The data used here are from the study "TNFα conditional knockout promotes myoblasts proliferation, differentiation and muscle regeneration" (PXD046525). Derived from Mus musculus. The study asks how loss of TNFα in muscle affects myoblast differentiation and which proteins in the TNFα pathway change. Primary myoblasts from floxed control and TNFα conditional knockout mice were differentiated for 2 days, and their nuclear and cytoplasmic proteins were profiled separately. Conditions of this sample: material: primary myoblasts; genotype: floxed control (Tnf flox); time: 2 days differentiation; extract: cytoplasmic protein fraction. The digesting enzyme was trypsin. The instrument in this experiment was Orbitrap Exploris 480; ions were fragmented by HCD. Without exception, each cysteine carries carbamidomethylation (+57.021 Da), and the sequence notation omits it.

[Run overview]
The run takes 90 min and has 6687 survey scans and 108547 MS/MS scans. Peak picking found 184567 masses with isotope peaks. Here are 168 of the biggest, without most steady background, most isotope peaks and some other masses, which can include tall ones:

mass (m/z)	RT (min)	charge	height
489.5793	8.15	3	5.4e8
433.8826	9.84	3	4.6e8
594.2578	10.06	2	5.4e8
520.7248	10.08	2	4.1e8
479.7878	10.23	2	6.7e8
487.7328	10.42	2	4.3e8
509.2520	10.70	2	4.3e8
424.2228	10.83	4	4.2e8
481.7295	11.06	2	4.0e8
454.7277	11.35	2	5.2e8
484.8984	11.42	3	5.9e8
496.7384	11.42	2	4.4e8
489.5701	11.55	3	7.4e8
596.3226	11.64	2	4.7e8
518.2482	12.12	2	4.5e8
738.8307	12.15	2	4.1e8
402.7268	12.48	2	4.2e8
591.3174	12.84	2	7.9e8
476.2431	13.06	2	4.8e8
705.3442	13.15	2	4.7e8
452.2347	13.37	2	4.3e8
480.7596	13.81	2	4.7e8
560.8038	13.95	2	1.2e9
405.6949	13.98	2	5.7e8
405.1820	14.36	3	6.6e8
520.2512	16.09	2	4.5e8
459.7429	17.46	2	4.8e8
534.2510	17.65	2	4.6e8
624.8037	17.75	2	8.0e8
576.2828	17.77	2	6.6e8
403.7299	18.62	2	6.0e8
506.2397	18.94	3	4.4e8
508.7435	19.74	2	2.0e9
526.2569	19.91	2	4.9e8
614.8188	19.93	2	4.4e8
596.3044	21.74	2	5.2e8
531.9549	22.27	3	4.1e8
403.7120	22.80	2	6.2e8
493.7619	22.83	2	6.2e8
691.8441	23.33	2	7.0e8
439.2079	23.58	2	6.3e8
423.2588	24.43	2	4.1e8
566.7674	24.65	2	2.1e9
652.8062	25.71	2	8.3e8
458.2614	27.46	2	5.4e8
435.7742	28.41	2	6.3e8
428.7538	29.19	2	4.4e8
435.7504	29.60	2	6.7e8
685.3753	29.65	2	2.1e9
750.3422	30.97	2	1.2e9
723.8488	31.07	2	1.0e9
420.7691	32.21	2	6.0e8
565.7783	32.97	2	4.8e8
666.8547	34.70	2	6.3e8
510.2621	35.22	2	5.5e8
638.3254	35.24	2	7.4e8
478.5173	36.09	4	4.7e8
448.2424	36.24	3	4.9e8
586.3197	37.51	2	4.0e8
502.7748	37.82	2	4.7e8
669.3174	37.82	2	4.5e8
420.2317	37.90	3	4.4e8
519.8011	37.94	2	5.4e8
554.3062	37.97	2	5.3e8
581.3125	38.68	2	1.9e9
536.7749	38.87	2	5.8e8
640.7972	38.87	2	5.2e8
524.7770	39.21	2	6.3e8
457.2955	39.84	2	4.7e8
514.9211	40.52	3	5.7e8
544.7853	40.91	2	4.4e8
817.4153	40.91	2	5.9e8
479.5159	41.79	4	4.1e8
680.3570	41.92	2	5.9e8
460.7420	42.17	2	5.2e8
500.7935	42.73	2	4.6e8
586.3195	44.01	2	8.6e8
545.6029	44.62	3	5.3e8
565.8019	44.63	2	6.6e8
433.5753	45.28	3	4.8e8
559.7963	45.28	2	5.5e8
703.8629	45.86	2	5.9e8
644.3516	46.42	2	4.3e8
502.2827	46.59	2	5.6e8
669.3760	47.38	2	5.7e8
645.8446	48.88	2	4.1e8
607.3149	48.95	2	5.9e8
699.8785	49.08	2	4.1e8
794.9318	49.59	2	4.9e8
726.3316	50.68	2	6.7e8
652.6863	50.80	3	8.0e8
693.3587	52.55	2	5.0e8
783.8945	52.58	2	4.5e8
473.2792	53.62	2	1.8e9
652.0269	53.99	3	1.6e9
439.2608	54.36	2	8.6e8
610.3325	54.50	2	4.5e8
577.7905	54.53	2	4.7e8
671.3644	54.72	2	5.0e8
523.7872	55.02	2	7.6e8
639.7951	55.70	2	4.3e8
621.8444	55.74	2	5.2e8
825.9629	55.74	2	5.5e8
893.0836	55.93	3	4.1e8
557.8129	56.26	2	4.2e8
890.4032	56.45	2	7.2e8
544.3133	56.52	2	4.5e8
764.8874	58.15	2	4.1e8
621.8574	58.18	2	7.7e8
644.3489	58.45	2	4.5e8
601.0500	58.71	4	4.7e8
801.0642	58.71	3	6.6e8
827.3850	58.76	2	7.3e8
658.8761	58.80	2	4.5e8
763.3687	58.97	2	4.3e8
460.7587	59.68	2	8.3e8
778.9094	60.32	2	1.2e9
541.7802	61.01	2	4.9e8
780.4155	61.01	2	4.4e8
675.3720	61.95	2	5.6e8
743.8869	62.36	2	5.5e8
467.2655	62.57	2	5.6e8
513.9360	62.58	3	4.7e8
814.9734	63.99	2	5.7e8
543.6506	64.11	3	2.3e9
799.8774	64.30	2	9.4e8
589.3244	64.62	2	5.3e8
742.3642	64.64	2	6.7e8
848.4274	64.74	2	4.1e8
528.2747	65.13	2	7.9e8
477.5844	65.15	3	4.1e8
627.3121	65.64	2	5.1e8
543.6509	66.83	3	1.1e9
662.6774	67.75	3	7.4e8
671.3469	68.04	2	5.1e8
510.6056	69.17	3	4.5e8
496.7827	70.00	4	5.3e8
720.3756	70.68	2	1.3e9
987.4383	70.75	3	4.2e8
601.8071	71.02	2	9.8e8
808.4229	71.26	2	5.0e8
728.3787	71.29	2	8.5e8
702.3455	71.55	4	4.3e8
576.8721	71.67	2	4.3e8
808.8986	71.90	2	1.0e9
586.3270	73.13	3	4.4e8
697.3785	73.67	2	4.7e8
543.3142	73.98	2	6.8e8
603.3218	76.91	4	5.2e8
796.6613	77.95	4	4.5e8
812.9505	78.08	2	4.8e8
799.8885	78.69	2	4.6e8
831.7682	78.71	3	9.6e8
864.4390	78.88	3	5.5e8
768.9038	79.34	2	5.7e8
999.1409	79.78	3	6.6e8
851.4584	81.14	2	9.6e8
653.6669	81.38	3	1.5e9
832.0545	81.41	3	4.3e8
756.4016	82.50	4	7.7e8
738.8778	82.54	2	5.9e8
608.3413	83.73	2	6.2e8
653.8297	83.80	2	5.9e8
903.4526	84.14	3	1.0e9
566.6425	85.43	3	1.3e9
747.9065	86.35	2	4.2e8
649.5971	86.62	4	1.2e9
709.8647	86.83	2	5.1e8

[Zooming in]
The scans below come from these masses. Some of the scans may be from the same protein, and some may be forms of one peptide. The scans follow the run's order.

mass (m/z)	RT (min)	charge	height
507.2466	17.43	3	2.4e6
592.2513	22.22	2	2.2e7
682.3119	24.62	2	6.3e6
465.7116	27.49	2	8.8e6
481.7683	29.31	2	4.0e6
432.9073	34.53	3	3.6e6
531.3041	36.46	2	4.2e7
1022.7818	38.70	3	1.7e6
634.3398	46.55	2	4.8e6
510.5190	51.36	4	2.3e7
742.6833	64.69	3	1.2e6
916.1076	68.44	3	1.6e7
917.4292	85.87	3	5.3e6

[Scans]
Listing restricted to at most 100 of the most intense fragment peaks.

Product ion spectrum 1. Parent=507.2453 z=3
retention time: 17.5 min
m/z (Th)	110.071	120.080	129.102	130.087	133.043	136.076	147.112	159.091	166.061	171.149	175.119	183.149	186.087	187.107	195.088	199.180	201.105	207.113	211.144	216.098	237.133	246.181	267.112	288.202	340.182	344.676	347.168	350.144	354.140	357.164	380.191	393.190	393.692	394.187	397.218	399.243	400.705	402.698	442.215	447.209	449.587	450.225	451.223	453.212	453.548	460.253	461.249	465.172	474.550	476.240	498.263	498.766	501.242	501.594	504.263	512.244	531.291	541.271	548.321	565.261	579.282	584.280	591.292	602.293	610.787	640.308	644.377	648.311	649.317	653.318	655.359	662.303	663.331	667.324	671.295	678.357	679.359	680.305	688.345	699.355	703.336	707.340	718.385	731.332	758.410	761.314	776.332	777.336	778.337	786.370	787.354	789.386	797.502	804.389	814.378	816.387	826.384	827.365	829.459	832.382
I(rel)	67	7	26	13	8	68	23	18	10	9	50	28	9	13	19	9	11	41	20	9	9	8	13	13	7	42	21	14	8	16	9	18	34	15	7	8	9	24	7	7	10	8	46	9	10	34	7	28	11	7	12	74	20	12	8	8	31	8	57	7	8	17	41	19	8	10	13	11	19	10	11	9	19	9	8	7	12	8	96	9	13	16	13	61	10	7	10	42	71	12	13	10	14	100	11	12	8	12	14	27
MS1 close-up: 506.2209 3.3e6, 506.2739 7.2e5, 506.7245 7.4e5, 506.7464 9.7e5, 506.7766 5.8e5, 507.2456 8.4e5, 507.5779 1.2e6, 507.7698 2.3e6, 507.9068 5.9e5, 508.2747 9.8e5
Fragment matches:
175.119  y1
216.098  internal-GTG
344.676  y6++
347.168  y3
357.164  b7-H2O++
393.190  y11+++
460.253  y4
501.242  b5
584.280  b6-H2O
591.292  y5
602.293  b6
688.345  y6
703.336  a7
731.332  b7
789.386  y7
804.389  a8
814.378  b8-H2O
832.382  b8
Possible sequences:
* REGTGTETPMIGDR 99%
From: Peptidyl-prolyl cis-trans isomerase FKBP4 (Fkbp4, P30416)

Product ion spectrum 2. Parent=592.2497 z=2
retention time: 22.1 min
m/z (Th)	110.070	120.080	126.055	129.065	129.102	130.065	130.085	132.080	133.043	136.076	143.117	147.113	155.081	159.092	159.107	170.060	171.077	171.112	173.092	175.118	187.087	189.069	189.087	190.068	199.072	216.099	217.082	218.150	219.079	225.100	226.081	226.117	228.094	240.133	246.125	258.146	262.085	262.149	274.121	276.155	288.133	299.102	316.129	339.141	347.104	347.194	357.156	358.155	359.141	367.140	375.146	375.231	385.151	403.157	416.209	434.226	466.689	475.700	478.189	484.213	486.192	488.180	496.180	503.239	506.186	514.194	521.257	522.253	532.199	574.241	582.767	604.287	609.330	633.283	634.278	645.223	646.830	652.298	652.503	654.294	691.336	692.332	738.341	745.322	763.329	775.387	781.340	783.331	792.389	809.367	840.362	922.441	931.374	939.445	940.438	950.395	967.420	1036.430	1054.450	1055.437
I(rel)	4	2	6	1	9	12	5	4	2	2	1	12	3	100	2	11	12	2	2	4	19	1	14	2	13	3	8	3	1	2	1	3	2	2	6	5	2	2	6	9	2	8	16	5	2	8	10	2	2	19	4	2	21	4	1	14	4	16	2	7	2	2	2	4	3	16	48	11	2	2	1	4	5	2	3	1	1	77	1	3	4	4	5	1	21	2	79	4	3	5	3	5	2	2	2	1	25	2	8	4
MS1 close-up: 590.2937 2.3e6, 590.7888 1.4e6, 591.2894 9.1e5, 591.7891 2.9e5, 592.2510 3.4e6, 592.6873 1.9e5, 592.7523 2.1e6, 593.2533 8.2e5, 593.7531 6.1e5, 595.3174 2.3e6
Fragment matches:
129.102  y1-H2O
130.085  y1-NH3
147.113  y1
159.092  immonium W
189.087  a2
199.072  b2-H2O
217.082  b2
219.079  internal-MS
246.125  internal-SW-CO
258.146  y2-H2O
274.121  internal-SW
276.155  y2
288.133  internal-WE-CO
316.129  internal-WE
347.194  y3
385.151  b3-H2O
434.226  y4
475.700  y8-NH3++
484.213  y8++
514.194  b4-H2O
521.257  y5
532.199  b4
652.298  y6
763.329  y7-H2O
781.340  y7
950.395  y8-NH3
967.420  y8
1054.450  y9
Possible sequences:
* ESWEMSSAEK 99%
From: Peptidyl-prolyl cis-trans isomerase FKBP4 (Fkbp4, P30416)

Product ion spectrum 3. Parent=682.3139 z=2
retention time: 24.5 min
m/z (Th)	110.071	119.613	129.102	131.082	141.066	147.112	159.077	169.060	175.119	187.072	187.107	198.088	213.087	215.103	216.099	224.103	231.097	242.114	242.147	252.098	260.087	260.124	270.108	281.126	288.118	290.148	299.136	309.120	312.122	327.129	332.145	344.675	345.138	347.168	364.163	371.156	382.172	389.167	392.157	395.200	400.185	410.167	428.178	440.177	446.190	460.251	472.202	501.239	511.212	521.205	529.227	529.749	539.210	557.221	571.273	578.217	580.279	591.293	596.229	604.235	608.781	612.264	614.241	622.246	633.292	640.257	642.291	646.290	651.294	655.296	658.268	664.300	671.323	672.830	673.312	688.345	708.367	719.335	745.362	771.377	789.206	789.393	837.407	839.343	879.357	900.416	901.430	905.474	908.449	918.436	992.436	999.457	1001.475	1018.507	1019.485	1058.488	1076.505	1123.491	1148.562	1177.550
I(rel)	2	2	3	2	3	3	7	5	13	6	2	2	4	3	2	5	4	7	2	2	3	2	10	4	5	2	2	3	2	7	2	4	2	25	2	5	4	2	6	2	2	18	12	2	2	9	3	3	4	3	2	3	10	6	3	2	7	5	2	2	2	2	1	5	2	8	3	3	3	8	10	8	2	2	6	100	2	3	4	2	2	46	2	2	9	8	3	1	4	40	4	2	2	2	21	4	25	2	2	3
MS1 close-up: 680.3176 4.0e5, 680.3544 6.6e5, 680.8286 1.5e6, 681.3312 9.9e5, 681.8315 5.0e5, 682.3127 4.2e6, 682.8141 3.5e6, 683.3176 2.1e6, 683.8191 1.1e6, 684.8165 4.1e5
Relative to scan 1, this peptide measures about 156.10 Da lighter. Recurring here: scan 1's y1, y3, y4, y5, y6, y6++ and y7. Shifted by that mass: scan 1's b5 to 345.138 (b4 here), b6 to 446.190 (b5 here).
Fragment matches:
159.077  a2
169.060  b2-H2O
175.119  y1
187.072  b2
198.088  internal-GTG-H2O
213.087  internal-TE-H2O
216.099  internal-GTG
231.097  internal-TE
260.124  a3
270.108  b3-H2O
288.118  b3
290.148  y2
327.129  b4-H2O
332.145  internal-TET
344.675  y6++
345.138  b4
347.168  y3
389.167  internal-TGTE
395.200  y7++
428.178  b5-H2O
446.190  b5
460.251  y4
501.239  y9-H2O++
529.749  y10-H2O++
557.221  b6-H2O
580.279  y11-H2O++
591.293  y5
608.781  y12-H2O++
658.268  b7-H2O
671.323  y6-NH3
673.312  precursor-H2O++
688.345  y6
771.377  y7-H2O
789.393  y7
918.436  y8
1001.475  y9-H2O
1019.485  y9
1058.488  y10-H2O
1076.505  y10
1177.550  y11
Possible sequences:
* EGTGTETPMIGDR 99%
From: Peptidyl-prolyl cis-trans isomerase FKBP4 (Fkbp4, P30416)

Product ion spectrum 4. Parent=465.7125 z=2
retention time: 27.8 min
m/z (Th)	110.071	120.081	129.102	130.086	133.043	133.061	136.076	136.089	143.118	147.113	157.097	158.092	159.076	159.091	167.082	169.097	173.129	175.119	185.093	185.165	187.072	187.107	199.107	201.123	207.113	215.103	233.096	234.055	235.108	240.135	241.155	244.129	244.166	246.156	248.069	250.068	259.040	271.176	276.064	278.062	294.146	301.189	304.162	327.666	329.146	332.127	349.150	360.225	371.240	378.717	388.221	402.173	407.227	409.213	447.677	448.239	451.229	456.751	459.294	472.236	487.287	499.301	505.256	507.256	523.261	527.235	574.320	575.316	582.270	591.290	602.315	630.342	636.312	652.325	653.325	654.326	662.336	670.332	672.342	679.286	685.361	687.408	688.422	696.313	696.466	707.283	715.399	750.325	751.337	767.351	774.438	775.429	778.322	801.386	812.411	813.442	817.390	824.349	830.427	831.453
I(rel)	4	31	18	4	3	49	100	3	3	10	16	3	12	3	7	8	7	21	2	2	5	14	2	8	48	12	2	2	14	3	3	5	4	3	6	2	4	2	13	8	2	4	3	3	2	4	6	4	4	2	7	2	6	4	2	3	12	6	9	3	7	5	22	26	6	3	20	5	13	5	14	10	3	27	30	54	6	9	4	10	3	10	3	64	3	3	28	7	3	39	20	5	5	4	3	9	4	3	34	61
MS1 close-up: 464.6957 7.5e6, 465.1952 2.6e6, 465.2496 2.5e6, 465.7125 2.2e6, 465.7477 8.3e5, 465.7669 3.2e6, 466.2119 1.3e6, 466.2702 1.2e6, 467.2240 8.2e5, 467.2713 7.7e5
Fragment matches:
120.081  immonium F
136.076  immonium Y
158.092  y1-NH3
175.119  y1
207.113  a2
235.108  b2
304.162  y2
332.127  b3-NH3
349.150  b3
451.229  y3
582.270  y4
679.286  y5-NH3
696.313  y5
750.325  y6-NH3
767.351  y6
Possible sequences:
* YANMFER 99%
From: Peptidyl-prolyl cis-trans isomerase FKBP4 (Fkbp4, P30416)

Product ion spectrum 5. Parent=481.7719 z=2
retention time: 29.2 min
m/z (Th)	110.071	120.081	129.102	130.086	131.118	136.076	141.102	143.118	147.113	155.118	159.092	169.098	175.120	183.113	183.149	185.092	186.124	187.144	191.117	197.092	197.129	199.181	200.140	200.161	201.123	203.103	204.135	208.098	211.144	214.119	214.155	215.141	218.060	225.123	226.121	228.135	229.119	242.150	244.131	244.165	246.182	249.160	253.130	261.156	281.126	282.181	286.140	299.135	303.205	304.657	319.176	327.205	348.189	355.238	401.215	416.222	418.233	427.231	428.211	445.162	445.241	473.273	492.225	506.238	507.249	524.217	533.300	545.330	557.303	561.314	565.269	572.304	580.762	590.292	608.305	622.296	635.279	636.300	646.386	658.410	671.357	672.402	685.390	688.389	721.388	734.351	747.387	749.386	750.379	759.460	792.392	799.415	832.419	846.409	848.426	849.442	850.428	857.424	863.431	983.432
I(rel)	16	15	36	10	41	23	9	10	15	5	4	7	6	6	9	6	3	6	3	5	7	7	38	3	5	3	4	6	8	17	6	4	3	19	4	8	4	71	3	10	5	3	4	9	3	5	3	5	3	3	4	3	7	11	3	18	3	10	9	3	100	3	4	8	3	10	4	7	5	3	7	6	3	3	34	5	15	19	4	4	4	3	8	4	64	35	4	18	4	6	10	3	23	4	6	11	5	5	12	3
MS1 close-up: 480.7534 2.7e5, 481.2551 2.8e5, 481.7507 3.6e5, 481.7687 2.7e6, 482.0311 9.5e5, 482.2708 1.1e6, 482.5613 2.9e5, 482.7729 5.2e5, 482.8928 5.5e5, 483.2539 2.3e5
Fragment matches:
129.102  y1-H2O
130.086  y1-NH3
136.076  immonium Y
147.113  y1
185.092  internal-PS
214.119  y4-H2O++
214.155  a2
225.123  b2-NH3
242.150  b2
244.131  y2-NH3
261.156  y2
281.126  internal-PSN-H2O
299.135  internal-PSN
304.657  y5++
348.189  y3
355.238  b3
416.222  y7-H2O++
427.231  y4-H2O
428.211  y4-NH3
445.241  y4
590.292  y5-H2O
608.305  y5
721.388  y6
832.419  y7-NH3
849.442  y7
Possible sequences:
* LQLYPSNK 99%
From: Peptidyl-prolyl cis-trans isomerase FKBP4 (Fkbp4, P30416)

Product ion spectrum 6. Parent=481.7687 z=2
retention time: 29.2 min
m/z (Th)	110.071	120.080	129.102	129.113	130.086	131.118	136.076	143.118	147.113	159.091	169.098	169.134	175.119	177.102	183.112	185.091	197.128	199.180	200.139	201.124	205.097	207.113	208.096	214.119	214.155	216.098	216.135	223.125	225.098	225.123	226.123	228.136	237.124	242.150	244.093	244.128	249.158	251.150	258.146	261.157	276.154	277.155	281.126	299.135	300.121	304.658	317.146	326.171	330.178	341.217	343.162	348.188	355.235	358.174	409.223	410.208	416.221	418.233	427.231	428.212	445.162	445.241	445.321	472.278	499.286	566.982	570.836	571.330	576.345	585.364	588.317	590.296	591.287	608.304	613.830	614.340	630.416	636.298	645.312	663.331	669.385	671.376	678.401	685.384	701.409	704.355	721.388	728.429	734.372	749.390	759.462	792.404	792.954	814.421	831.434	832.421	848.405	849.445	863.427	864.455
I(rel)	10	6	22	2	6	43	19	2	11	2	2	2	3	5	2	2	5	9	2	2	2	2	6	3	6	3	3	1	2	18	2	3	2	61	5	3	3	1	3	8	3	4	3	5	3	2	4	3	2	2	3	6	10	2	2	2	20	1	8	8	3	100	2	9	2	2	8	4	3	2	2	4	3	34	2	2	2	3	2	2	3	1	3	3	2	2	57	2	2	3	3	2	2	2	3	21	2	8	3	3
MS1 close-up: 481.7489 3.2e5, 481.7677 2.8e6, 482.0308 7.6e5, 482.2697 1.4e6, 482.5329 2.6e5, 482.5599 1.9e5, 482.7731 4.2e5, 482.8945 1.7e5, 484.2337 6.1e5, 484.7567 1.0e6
The same precursor as scan 5 and at about the same time. The peaks in common include that scan's y1, y2, y3, y4, y5, y5++, y6 and y7.
Fragment matches:
129.102  y1-H2O
130.086  y1-NH3
136.076  immonium Y
147.113  y1
185.091  internal-PS
214.119  y4-H2O++
214.155  a2
223.125  y4++
225.123  b2-NH3
242.150  b2
244.128  y2-NH3
249.158  internal-LY-CO
261.157  y2
277.155  internal-LY
281.126  internal-PSN-H2O
299.135  internal-PSN
304.658  y5++
330.178  y3-H2O
348.188  y3
355.235  b3
416.221  y7-H2O++
427.231  y4-H2O
428.212  y4-NH3
445.241  y4
590.296  y5-H2O
608.304  y5
704.355  y6-NH3
721.388  y6
831.434  y7-H2O
832.421  y7-NH3
849.445  y7
Possible sequences:
* LQLYPSNK 99%
From: Peptidyl-prolyl cis-trans isomerase FKBP4 (Fkbp4, P30416)

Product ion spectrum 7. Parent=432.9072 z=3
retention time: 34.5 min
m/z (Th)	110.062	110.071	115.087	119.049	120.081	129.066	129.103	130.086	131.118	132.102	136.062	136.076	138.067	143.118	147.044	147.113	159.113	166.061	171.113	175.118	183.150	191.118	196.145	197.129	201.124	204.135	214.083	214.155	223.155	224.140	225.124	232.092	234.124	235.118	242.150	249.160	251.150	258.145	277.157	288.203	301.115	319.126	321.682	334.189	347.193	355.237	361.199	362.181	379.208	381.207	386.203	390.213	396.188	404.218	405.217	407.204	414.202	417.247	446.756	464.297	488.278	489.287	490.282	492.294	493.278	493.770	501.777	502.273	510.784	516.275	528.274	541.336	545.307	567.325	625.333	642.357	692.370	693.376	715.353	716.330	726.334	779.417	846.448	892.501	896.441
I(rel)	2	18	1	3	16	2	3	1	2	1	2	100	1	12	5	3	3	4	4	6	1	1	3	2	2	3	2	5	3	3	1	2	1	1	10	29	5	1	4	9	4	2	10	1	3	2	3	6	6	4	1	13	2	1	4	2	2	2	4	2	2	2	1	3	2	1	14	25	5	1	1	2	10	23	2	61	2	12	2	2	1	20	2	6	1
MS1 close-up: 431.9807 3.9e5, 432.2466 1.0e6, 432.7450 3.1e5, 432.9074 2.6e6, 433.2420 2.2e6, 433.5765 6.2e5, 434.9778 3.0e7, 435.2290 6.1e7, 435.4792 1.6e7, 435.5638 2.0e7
Fragment matches:
110.071  immonium H
120.081  immonium F
159.113  a2
175.118  y1
258.145  b3
288.203  y2
321.682  y5++
347.193  y8+++
405.217  b4
446.756  y7++
528.274  y4-NH3
545.307  y4
625.333  y5-NH3
642.357  y5
892.501  y7
Possible sequences:
* SVAFHLPEQLR 45%
* SVAFLHEPQLR 20%
* SVAFHLEPQLR 5%
The order of two neighbouring residues is in doubt.

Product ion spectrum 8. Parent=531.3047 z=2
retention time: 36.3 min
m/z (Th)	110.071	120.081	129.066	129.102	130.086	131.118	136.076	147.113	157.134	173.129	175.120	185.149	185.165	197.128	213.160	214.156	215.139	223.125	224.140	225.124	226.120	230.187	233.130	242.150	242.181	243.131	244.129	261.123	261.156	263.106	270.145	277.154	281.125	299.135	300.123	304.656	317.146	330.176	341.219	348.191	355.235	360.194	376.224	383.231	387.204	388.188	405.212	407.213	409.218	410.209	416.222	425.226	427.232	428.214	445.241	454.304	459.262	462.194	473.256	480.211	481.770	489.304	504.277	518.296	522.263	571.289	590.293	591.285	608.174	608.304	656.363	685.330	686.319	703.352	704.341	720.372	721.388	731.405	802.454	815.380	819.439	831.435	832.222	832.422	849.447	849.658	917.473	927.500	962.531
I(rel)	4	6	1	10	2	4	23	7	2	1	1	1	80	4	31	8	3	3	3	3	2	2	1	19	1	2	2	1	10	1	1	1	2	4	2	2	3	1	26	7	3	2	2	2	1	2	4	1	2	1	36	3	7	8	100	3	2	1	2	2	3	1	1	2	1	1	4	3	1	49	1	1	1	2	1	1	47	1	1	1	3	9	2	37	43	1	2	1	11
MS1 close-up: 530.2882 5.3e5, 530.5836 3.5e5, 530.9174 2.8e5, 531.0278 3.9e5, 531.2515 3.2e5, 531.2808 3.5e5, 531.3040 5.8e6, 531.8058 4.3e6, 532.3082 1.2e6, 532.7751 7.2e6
Compared with scan 5, this peptide measures about 99.07 Da heavier. Shared peaks include that scan's y1, y2, y3, y4, y5, y5++, y6 and y7. Moved by the same mass: that scan's b2 to 341.219 (b3 here), b3 to 454.304 (b4 here).
Fragment matches:
129.102  y1-H2O
130.086  y1-NH3
136.076  immonium Y
147.113  y1
185.165  a2
213.160  b2
214.156  internal-LQ-CO
223.125  y4++
233.130  internal-YP-CO
242.150  internal-LQ
244.129  y2-NH3
261.123  internal-YP
261.156  y2
277.154  internal-LY
281.125  internal-PSN-H2O
299.135  internal-PSN
304.656  y5++
330.176  y3-H2O
341.219  b3
348.191  y3
355.235  internal-LQL
405.212  internal-QLY
416.222  y7-H2O++
425.226  y7++
427.232  y4-H2O
428.214  y4-NH3
445.241  y4
454.304  b4
473.256  y8-NH3++
481.770  y8++
518.296  internal-LQLY
590.293  y5-H2O
608.304  y5
721.388  y6
831.435  y7-H2O
832.422  y7-NH3
849.447  y7
962.531  y8
Possible sequences:
* VLQLYPSNK 99%
From: Peptidyl-prolyl cis-trans isomerase FKBP4 (Fkbp4, P30416)

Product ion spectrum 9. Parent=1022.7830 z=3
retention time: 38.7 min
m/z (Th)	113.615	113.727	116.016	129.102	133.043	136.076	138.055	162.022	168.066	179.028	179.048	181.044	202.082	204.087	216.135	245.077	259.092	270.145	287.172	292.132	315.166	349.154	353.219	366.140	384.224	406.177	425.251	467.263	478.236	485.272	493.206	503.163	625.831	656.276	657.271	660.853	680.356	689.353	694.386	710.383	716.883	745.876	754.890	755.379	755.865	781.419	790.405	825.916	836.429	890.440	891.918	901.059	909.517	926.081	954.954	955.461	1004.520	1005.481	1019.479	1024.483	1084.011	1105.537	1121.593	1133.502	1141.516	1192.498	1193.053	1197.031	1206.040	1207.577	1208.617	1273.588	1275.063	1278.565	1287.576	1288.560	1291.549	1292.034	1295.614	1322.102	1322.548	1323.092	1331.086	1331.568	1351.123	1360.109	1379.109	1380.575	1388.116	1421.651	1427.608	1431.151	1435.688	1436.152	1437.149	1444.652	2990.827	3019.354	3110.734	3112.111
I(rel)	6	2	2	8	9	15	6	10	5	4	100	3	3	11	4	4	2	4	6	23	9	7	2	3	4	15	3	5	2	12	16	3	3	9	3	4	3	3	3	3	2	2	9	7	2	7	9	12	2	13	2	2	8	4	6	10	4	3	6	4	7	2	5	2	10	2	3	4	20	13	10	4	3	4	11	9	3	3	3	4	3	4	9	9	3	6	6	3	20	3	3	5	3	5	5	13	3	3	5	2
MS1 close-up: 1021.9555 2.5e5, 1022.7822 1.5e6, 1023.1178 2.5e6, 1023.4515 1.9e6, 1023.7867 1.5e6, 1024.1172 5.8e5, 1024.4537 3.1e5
Fragment matches:
133.043  immonium C(cam)
136.076  immonium Y
179.048  y1
202.082  internal-SGG
216.135  b2
245.077  internal-ED
259.092  internal-EE
270.145  internal-PAT
292.132  y2
315.166  internal-SGGL
349.154  y3
384.224  b4
406.177  y4
425.251  internal-PQAK
467.263  b5-H2O
485.272  b5
493.206  y5
503.163  internal-EEED
656.276  y6
660.853  b14++
680.356  b15-H2O++
689.353  b15++
710.383  b7
745.876  b16-H2O++
754.890  b16++
781.419  b8
790.405  b17++
825.916  b18++
890.440  b19++
909.517  b9
954.954  b20++
955.461  b20++ M+1
1019.479  b21++
1084.011  b22++
1121.593  b11
1141.516  b23++
1197.031  b24-H2O++
1206.040  b24++
1278.565  b25-H2O++
1287.576  b25++
1291.549  y25++
1331.086  b26++
1379.109  b28-H2O++
1388.116  b28++
1436.152  b29-NH3++
1444.652  b29++
Possible sequences:
* KSPATPQAKPDGAAGMAAEEEEDEYSGGLC 99%
From: Gamma-soluble NSF attachment protein (Napg, Q9CWZ7)

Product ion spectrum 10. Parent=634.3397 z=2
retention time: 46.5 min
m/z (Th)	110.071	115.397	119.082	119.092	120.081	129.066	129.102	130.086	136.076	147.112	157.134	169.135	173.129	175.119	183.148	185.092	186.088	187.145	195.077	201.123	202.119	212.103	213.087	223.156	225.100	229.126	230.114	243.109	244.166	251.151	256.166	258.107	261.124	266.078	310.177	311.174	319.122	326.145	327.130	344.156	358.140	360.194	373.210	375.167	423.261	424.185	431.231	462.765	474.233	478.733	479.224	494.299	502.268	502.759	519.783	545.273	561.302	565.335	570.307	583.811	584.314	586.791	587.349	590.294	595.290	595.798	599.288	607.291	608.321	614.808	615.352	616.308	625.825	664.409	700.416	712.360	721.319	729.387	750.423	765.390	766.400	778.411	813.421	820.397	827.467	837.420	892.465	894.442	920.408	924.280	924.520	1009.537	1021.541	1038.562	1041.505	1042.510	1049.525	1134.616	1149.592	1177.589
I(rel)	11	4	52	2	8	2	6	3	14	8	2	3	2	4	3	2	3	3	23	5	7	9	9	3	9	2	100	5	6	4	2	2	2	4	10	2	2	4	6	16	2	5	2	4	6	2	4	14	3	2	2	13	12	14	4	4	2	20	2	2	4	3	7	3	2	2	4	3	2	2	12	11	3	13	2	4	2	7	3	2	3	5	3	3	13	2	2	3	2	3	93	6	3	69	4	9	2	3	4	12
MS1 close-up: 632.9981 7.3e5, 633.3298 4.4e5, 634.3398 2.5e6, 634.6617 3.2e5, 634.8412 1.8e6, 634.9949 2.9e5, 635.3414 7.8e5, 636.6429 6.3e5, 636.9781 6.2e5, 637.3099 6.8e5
Fragment matches:
129.102  y1-H2O
130.086  y1-NH3
136.076  immonium Y
147.112  y1
202.119  a2
212.103  b2-H2O
213.087  b2-NH3
230.114  b2
243.109  internal-QN
256.166  internal-AAL
261.124  internal-PY
310.177  y2
326.145  b3-H2O
327.130  b3-NH3
344.156  b3
360.194  internal-PYV
375.167  internal-NPY
423.261  y3
424.185  b4-NH3
431.231  internal-PYVA
462.765  y8++
474.233  internal-NPYV
494.299  y4
502.268  internal-PYVAA
519.783  y9++
565.335  y5
583.811  y10++
615.352  internal-PYVAAL
625.825  precursor-NH3++
664.409  y6
827.467  y7
924.520  y8
1021.541  y9-NH3
1038.562  y9
1149.592  y10-NH3
Possible sequences:
* TQNPYVAALYK 99%
From: Phospholipid phosphatase 3 (Plpp3, Q99JY8)

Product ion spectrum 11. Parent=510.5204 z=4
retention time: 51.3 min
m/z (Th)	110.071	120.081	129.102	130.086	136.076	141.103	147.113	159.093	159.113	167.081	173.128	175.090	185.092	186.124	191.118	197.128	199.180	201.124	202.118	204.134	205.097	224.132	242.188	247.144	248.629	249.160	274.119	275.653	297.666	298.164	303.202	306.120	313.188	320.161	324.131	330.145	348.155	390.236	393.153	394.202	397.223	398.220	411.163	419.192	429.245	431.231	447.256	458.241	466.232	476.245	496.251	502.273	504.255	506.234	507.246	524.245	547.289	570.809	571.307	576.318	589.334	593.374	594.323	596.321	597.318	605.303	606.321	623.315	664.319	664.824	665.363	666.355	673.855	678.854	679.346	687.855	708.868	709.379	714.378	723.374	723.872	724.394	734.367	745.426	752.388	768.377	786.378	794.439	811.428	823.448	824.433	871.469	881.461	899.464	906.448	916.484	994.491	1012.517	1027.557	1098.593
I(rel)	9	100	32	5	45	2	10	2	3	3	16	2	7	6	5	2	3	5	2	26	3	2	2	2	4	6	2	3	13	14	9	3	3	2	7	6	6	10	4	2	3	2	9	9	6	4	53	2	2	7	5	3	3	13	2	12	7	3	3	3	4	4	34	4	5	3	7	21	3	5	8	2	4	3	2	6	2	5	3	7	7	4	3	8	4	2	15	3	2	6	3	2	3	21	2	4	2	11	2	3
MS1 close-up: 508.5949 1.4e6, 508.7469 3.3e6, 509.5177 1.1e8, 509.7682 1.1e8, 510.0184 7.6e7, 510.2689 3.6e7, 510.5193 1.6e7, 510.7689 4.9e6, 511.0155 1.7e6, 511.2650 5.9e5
Fragment matches:
110.071  immonium H
120.081  immonium F
129.102  y1-H2O
130.086  y1-NH3
136.076  immonium Y
147.113  y1
167.081  internal-PS-H2O
173.128  internal-SI-CO
185.092  internal-PS
186.124  y2-H2O
201.124  internal-SI
204.134  y2
205.097  internal-FG
224.132  y5++
242.188  internal-LK
297.666  y6++
303.202  y3
306.120  b3-H2O
313.188  internal-KPS
324.131  b3
330.145  internal-PSY-H2O
348.155  internal-PSY
390.236  y4
393.153  b4-H2O
411.163  b4
419.192  internal-PSYA
429.245  y5-H2O
447.256  y5
496.251  a5
506.234  b5-H2O
524.245  b5
570.809  y11++
571.307  y11++ M+1
576.318  y6-H2O
594.323  y6
597.318  b11-H2O++
605.303  b6-H2O
606.321  b11++
623.315  b6
665.363  y7
678.854  b12-H2O++
679.346  b12-NH3++
687.855  b12++
714.378  b13-H2O++
723.374  b13++
723.872  b13++ M+1
786.378  b7
871.469  a8
881.461  b8-H2O
899.464  b8
994.491  y10-H2O
1012.517  y10
1027.557  b9
Possible sequences:
* GEHSIVYLKPSYAFGSVGK 99%
From: Peptidyl-prolyl cis-trans isomerase FKBP4 (Fkbp4, P30416)

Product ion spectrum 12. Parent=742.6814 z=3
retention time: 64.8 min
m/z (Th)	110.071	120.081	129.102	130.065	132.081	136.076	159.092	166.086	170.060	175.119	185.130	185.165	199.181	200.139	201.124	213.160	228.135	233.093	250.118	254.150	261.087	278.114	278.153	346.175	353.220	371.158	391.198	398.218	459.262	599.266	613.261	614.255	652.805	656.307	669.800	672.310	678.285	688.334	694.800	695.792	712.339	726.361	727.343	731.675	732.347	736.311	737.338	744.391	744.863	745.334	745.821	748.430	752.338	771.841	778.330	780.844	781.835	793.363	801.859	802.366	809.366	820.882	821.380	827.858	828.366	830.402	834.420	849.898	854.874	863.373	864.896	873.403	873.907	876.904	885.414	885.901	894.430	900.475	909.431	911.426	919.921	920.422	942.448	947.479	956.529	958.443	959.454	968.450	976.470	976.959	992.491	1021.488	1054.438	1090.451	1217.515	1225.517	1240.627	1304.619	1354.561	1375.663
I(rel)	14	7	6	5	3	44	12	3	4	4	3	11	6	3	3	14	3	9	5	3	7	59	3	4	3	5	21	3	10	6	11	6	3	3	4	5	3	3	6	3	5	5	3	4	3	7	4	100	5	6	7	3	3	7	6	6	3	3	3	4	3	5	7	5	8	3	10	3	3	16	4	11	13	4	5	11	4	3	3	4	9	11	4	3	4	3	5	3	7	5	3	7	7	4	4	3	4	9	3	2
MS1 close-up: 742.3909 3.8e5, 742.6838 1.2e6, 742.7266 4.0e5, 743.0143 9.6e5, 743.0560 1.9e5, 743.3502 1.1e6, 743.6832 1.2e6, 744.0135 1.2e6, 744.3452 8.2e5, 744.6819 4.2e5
Fragment matches: no ion series assigned
Possible sequences: no peptide assigned

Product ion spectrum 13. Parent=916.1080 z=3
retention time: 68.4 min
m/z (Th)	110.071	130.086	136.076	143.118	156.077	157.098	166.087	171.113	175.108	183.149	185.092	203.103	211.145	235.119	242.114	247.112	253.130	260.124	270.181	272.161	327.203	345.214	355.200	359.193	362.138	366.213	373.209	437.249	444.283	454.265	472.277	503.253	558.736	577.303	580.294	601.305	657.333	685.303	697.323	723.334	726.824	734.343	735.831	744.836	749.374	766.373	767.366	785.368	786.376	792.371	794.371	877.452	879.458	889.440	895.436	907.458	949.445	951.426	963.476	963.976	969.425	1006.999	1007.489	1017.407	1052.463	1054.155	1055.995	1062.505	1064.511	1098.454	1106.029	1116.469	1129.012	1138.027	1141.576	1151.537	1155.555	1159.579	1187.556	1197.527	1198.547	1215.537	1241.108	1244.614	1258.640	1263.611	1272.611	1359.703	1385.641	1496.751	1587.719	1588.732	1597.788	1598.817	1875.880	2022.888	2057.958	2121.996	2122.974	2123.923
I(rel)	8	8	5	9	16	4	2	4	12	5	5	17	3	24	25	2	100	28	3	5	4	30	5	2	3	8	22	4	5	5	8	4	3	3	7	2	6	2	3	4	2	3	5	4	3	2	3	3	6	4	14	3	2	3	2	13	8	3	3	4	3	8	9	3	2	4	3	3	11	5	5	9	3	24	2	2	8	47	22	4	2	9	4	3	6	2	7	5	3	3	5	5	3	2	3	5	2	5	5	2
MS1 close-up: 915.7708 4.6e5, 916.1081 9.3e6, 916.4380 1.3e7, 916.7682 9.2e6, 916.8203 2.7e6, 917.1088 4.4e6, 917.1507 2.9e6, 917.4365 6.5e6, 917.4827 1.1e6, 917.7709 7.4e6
Fragment matches: no ion series assigned
Possible sequences: no peptide assigned

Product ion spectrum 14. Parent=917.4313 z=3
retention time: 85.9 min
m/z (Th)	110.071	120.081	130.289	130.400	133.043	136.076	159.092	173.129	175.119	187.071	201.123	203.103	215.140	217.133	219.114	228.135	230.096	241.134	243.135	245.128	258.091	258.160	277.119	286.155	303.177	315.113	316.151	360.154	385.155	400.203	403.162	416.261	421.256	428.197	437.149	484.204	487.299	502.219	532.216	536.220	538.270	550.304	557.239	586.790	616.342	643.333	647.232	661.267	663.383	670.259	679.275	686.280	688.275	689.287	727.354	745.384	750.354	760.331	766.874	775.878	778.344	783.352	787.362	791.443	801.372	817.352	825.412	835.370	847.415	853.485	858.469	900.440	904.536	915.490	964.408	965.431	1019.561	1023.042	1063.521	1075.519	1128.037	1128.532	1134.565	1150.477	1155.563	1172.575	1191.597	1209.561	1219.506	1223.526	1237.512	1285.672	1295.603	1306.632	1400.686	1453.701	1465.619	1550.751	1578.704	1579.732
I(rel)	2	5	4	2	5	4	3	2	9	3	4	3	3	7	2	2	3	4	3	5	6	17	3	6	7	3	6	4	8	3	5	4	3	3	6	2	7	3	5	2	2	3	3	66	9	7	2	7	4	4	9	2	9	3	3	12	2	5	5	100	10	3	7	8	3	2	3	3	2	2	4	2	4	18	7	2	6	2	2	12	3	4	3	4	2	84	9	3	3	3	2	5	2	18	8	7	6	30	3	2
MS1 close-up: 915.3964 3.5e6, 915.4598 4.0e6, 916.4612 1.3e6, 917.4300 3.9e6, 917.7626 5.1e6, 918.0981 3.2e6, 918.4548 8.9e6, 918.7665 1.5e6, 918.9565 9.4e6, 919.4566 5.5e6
Fragment matches:
120.081  immonium F
133.043  immonium C(cam)
173.129  internal-SL-CO
175.119  y1
187.071  internal-GE
201.123  internal-SL
215.140  a2
230.096  internal-PC-CO
243.135  b2
258.091  internal-PC
277.119  internal-FE
303.177  y2
315.113  internal-PCG
316.151  internal-SLD
385.155  b3-H2O
403.162  b3
416.261  y3
428.197  internal-LPCG
437.149  internal-CFE
487.299  y4
536.220  internal-CFEV
557.239  internal-PCGLE
586.790  y10++
616.342  y5
643.333  y11++
661.267  b5-H2O
679.275  b5
686.280  internal-PCGLEE
745.384  y6
750.354  a6
760.331  b6-H2O
778.344  b6
817.352  b7-H2O
835.370  b7
858.469  y7
915.490  y8
964.408  b8
1075.519  y9
1150.477  b10
1172.575  y10
1237.512  b11
1400.686  y12
1465.619  b13
1578.704  b14
Possible sequences:
* ELCFEVGEGESLDLPCGLEEAIQR 99%
From: Peptidyl-prolyl cis-trans isomerase FKBP4 (Fkbp4, P30416)

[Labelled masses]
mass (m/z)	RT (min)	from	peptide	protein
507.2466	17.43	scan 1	REGTGTETPMIGDR	Fkbp4
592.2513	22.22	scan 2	ESWEMSSAEK	Fkbp4
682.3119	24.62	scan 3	EGTGTETPMIGDR	Fkbp4
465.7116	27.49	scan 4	YANMFER	Fkbp4
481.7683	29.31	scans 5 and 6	LQLYPSNK	Fkbp4
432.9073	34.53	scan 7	SVAFHLPEQLR (only a guess)	-
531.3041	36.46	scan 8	VLQLYPSNK	Fkbp4
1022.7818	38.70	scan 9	KSPATPQAKPDGAAGMAAEEEEDEYSGGLC	Napg
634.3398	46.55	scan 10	TQNPYVAALYK	Plpp3
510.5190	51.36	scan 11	GEHSIVYLKPSYAFGSVGK	Fkbp4
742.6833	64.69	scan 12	not assigned	-
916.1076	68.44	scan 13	not assigned	-
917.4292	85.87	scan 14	ELCFEVGEGESLDLPCGLEEAIQR	Fkbp4

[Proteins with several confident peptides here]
- Scans 1, 2, 3, 4, 5, 6, 8, 11 and 14: 8 peptides of Peptidyl-prolyl cis-trans isomerase FKBP4 (Fkbp4, P30416). These scans cover residues 39-52, 187-210, 214-232, 257-266, 379-387 and 411-417 of its 458 residues.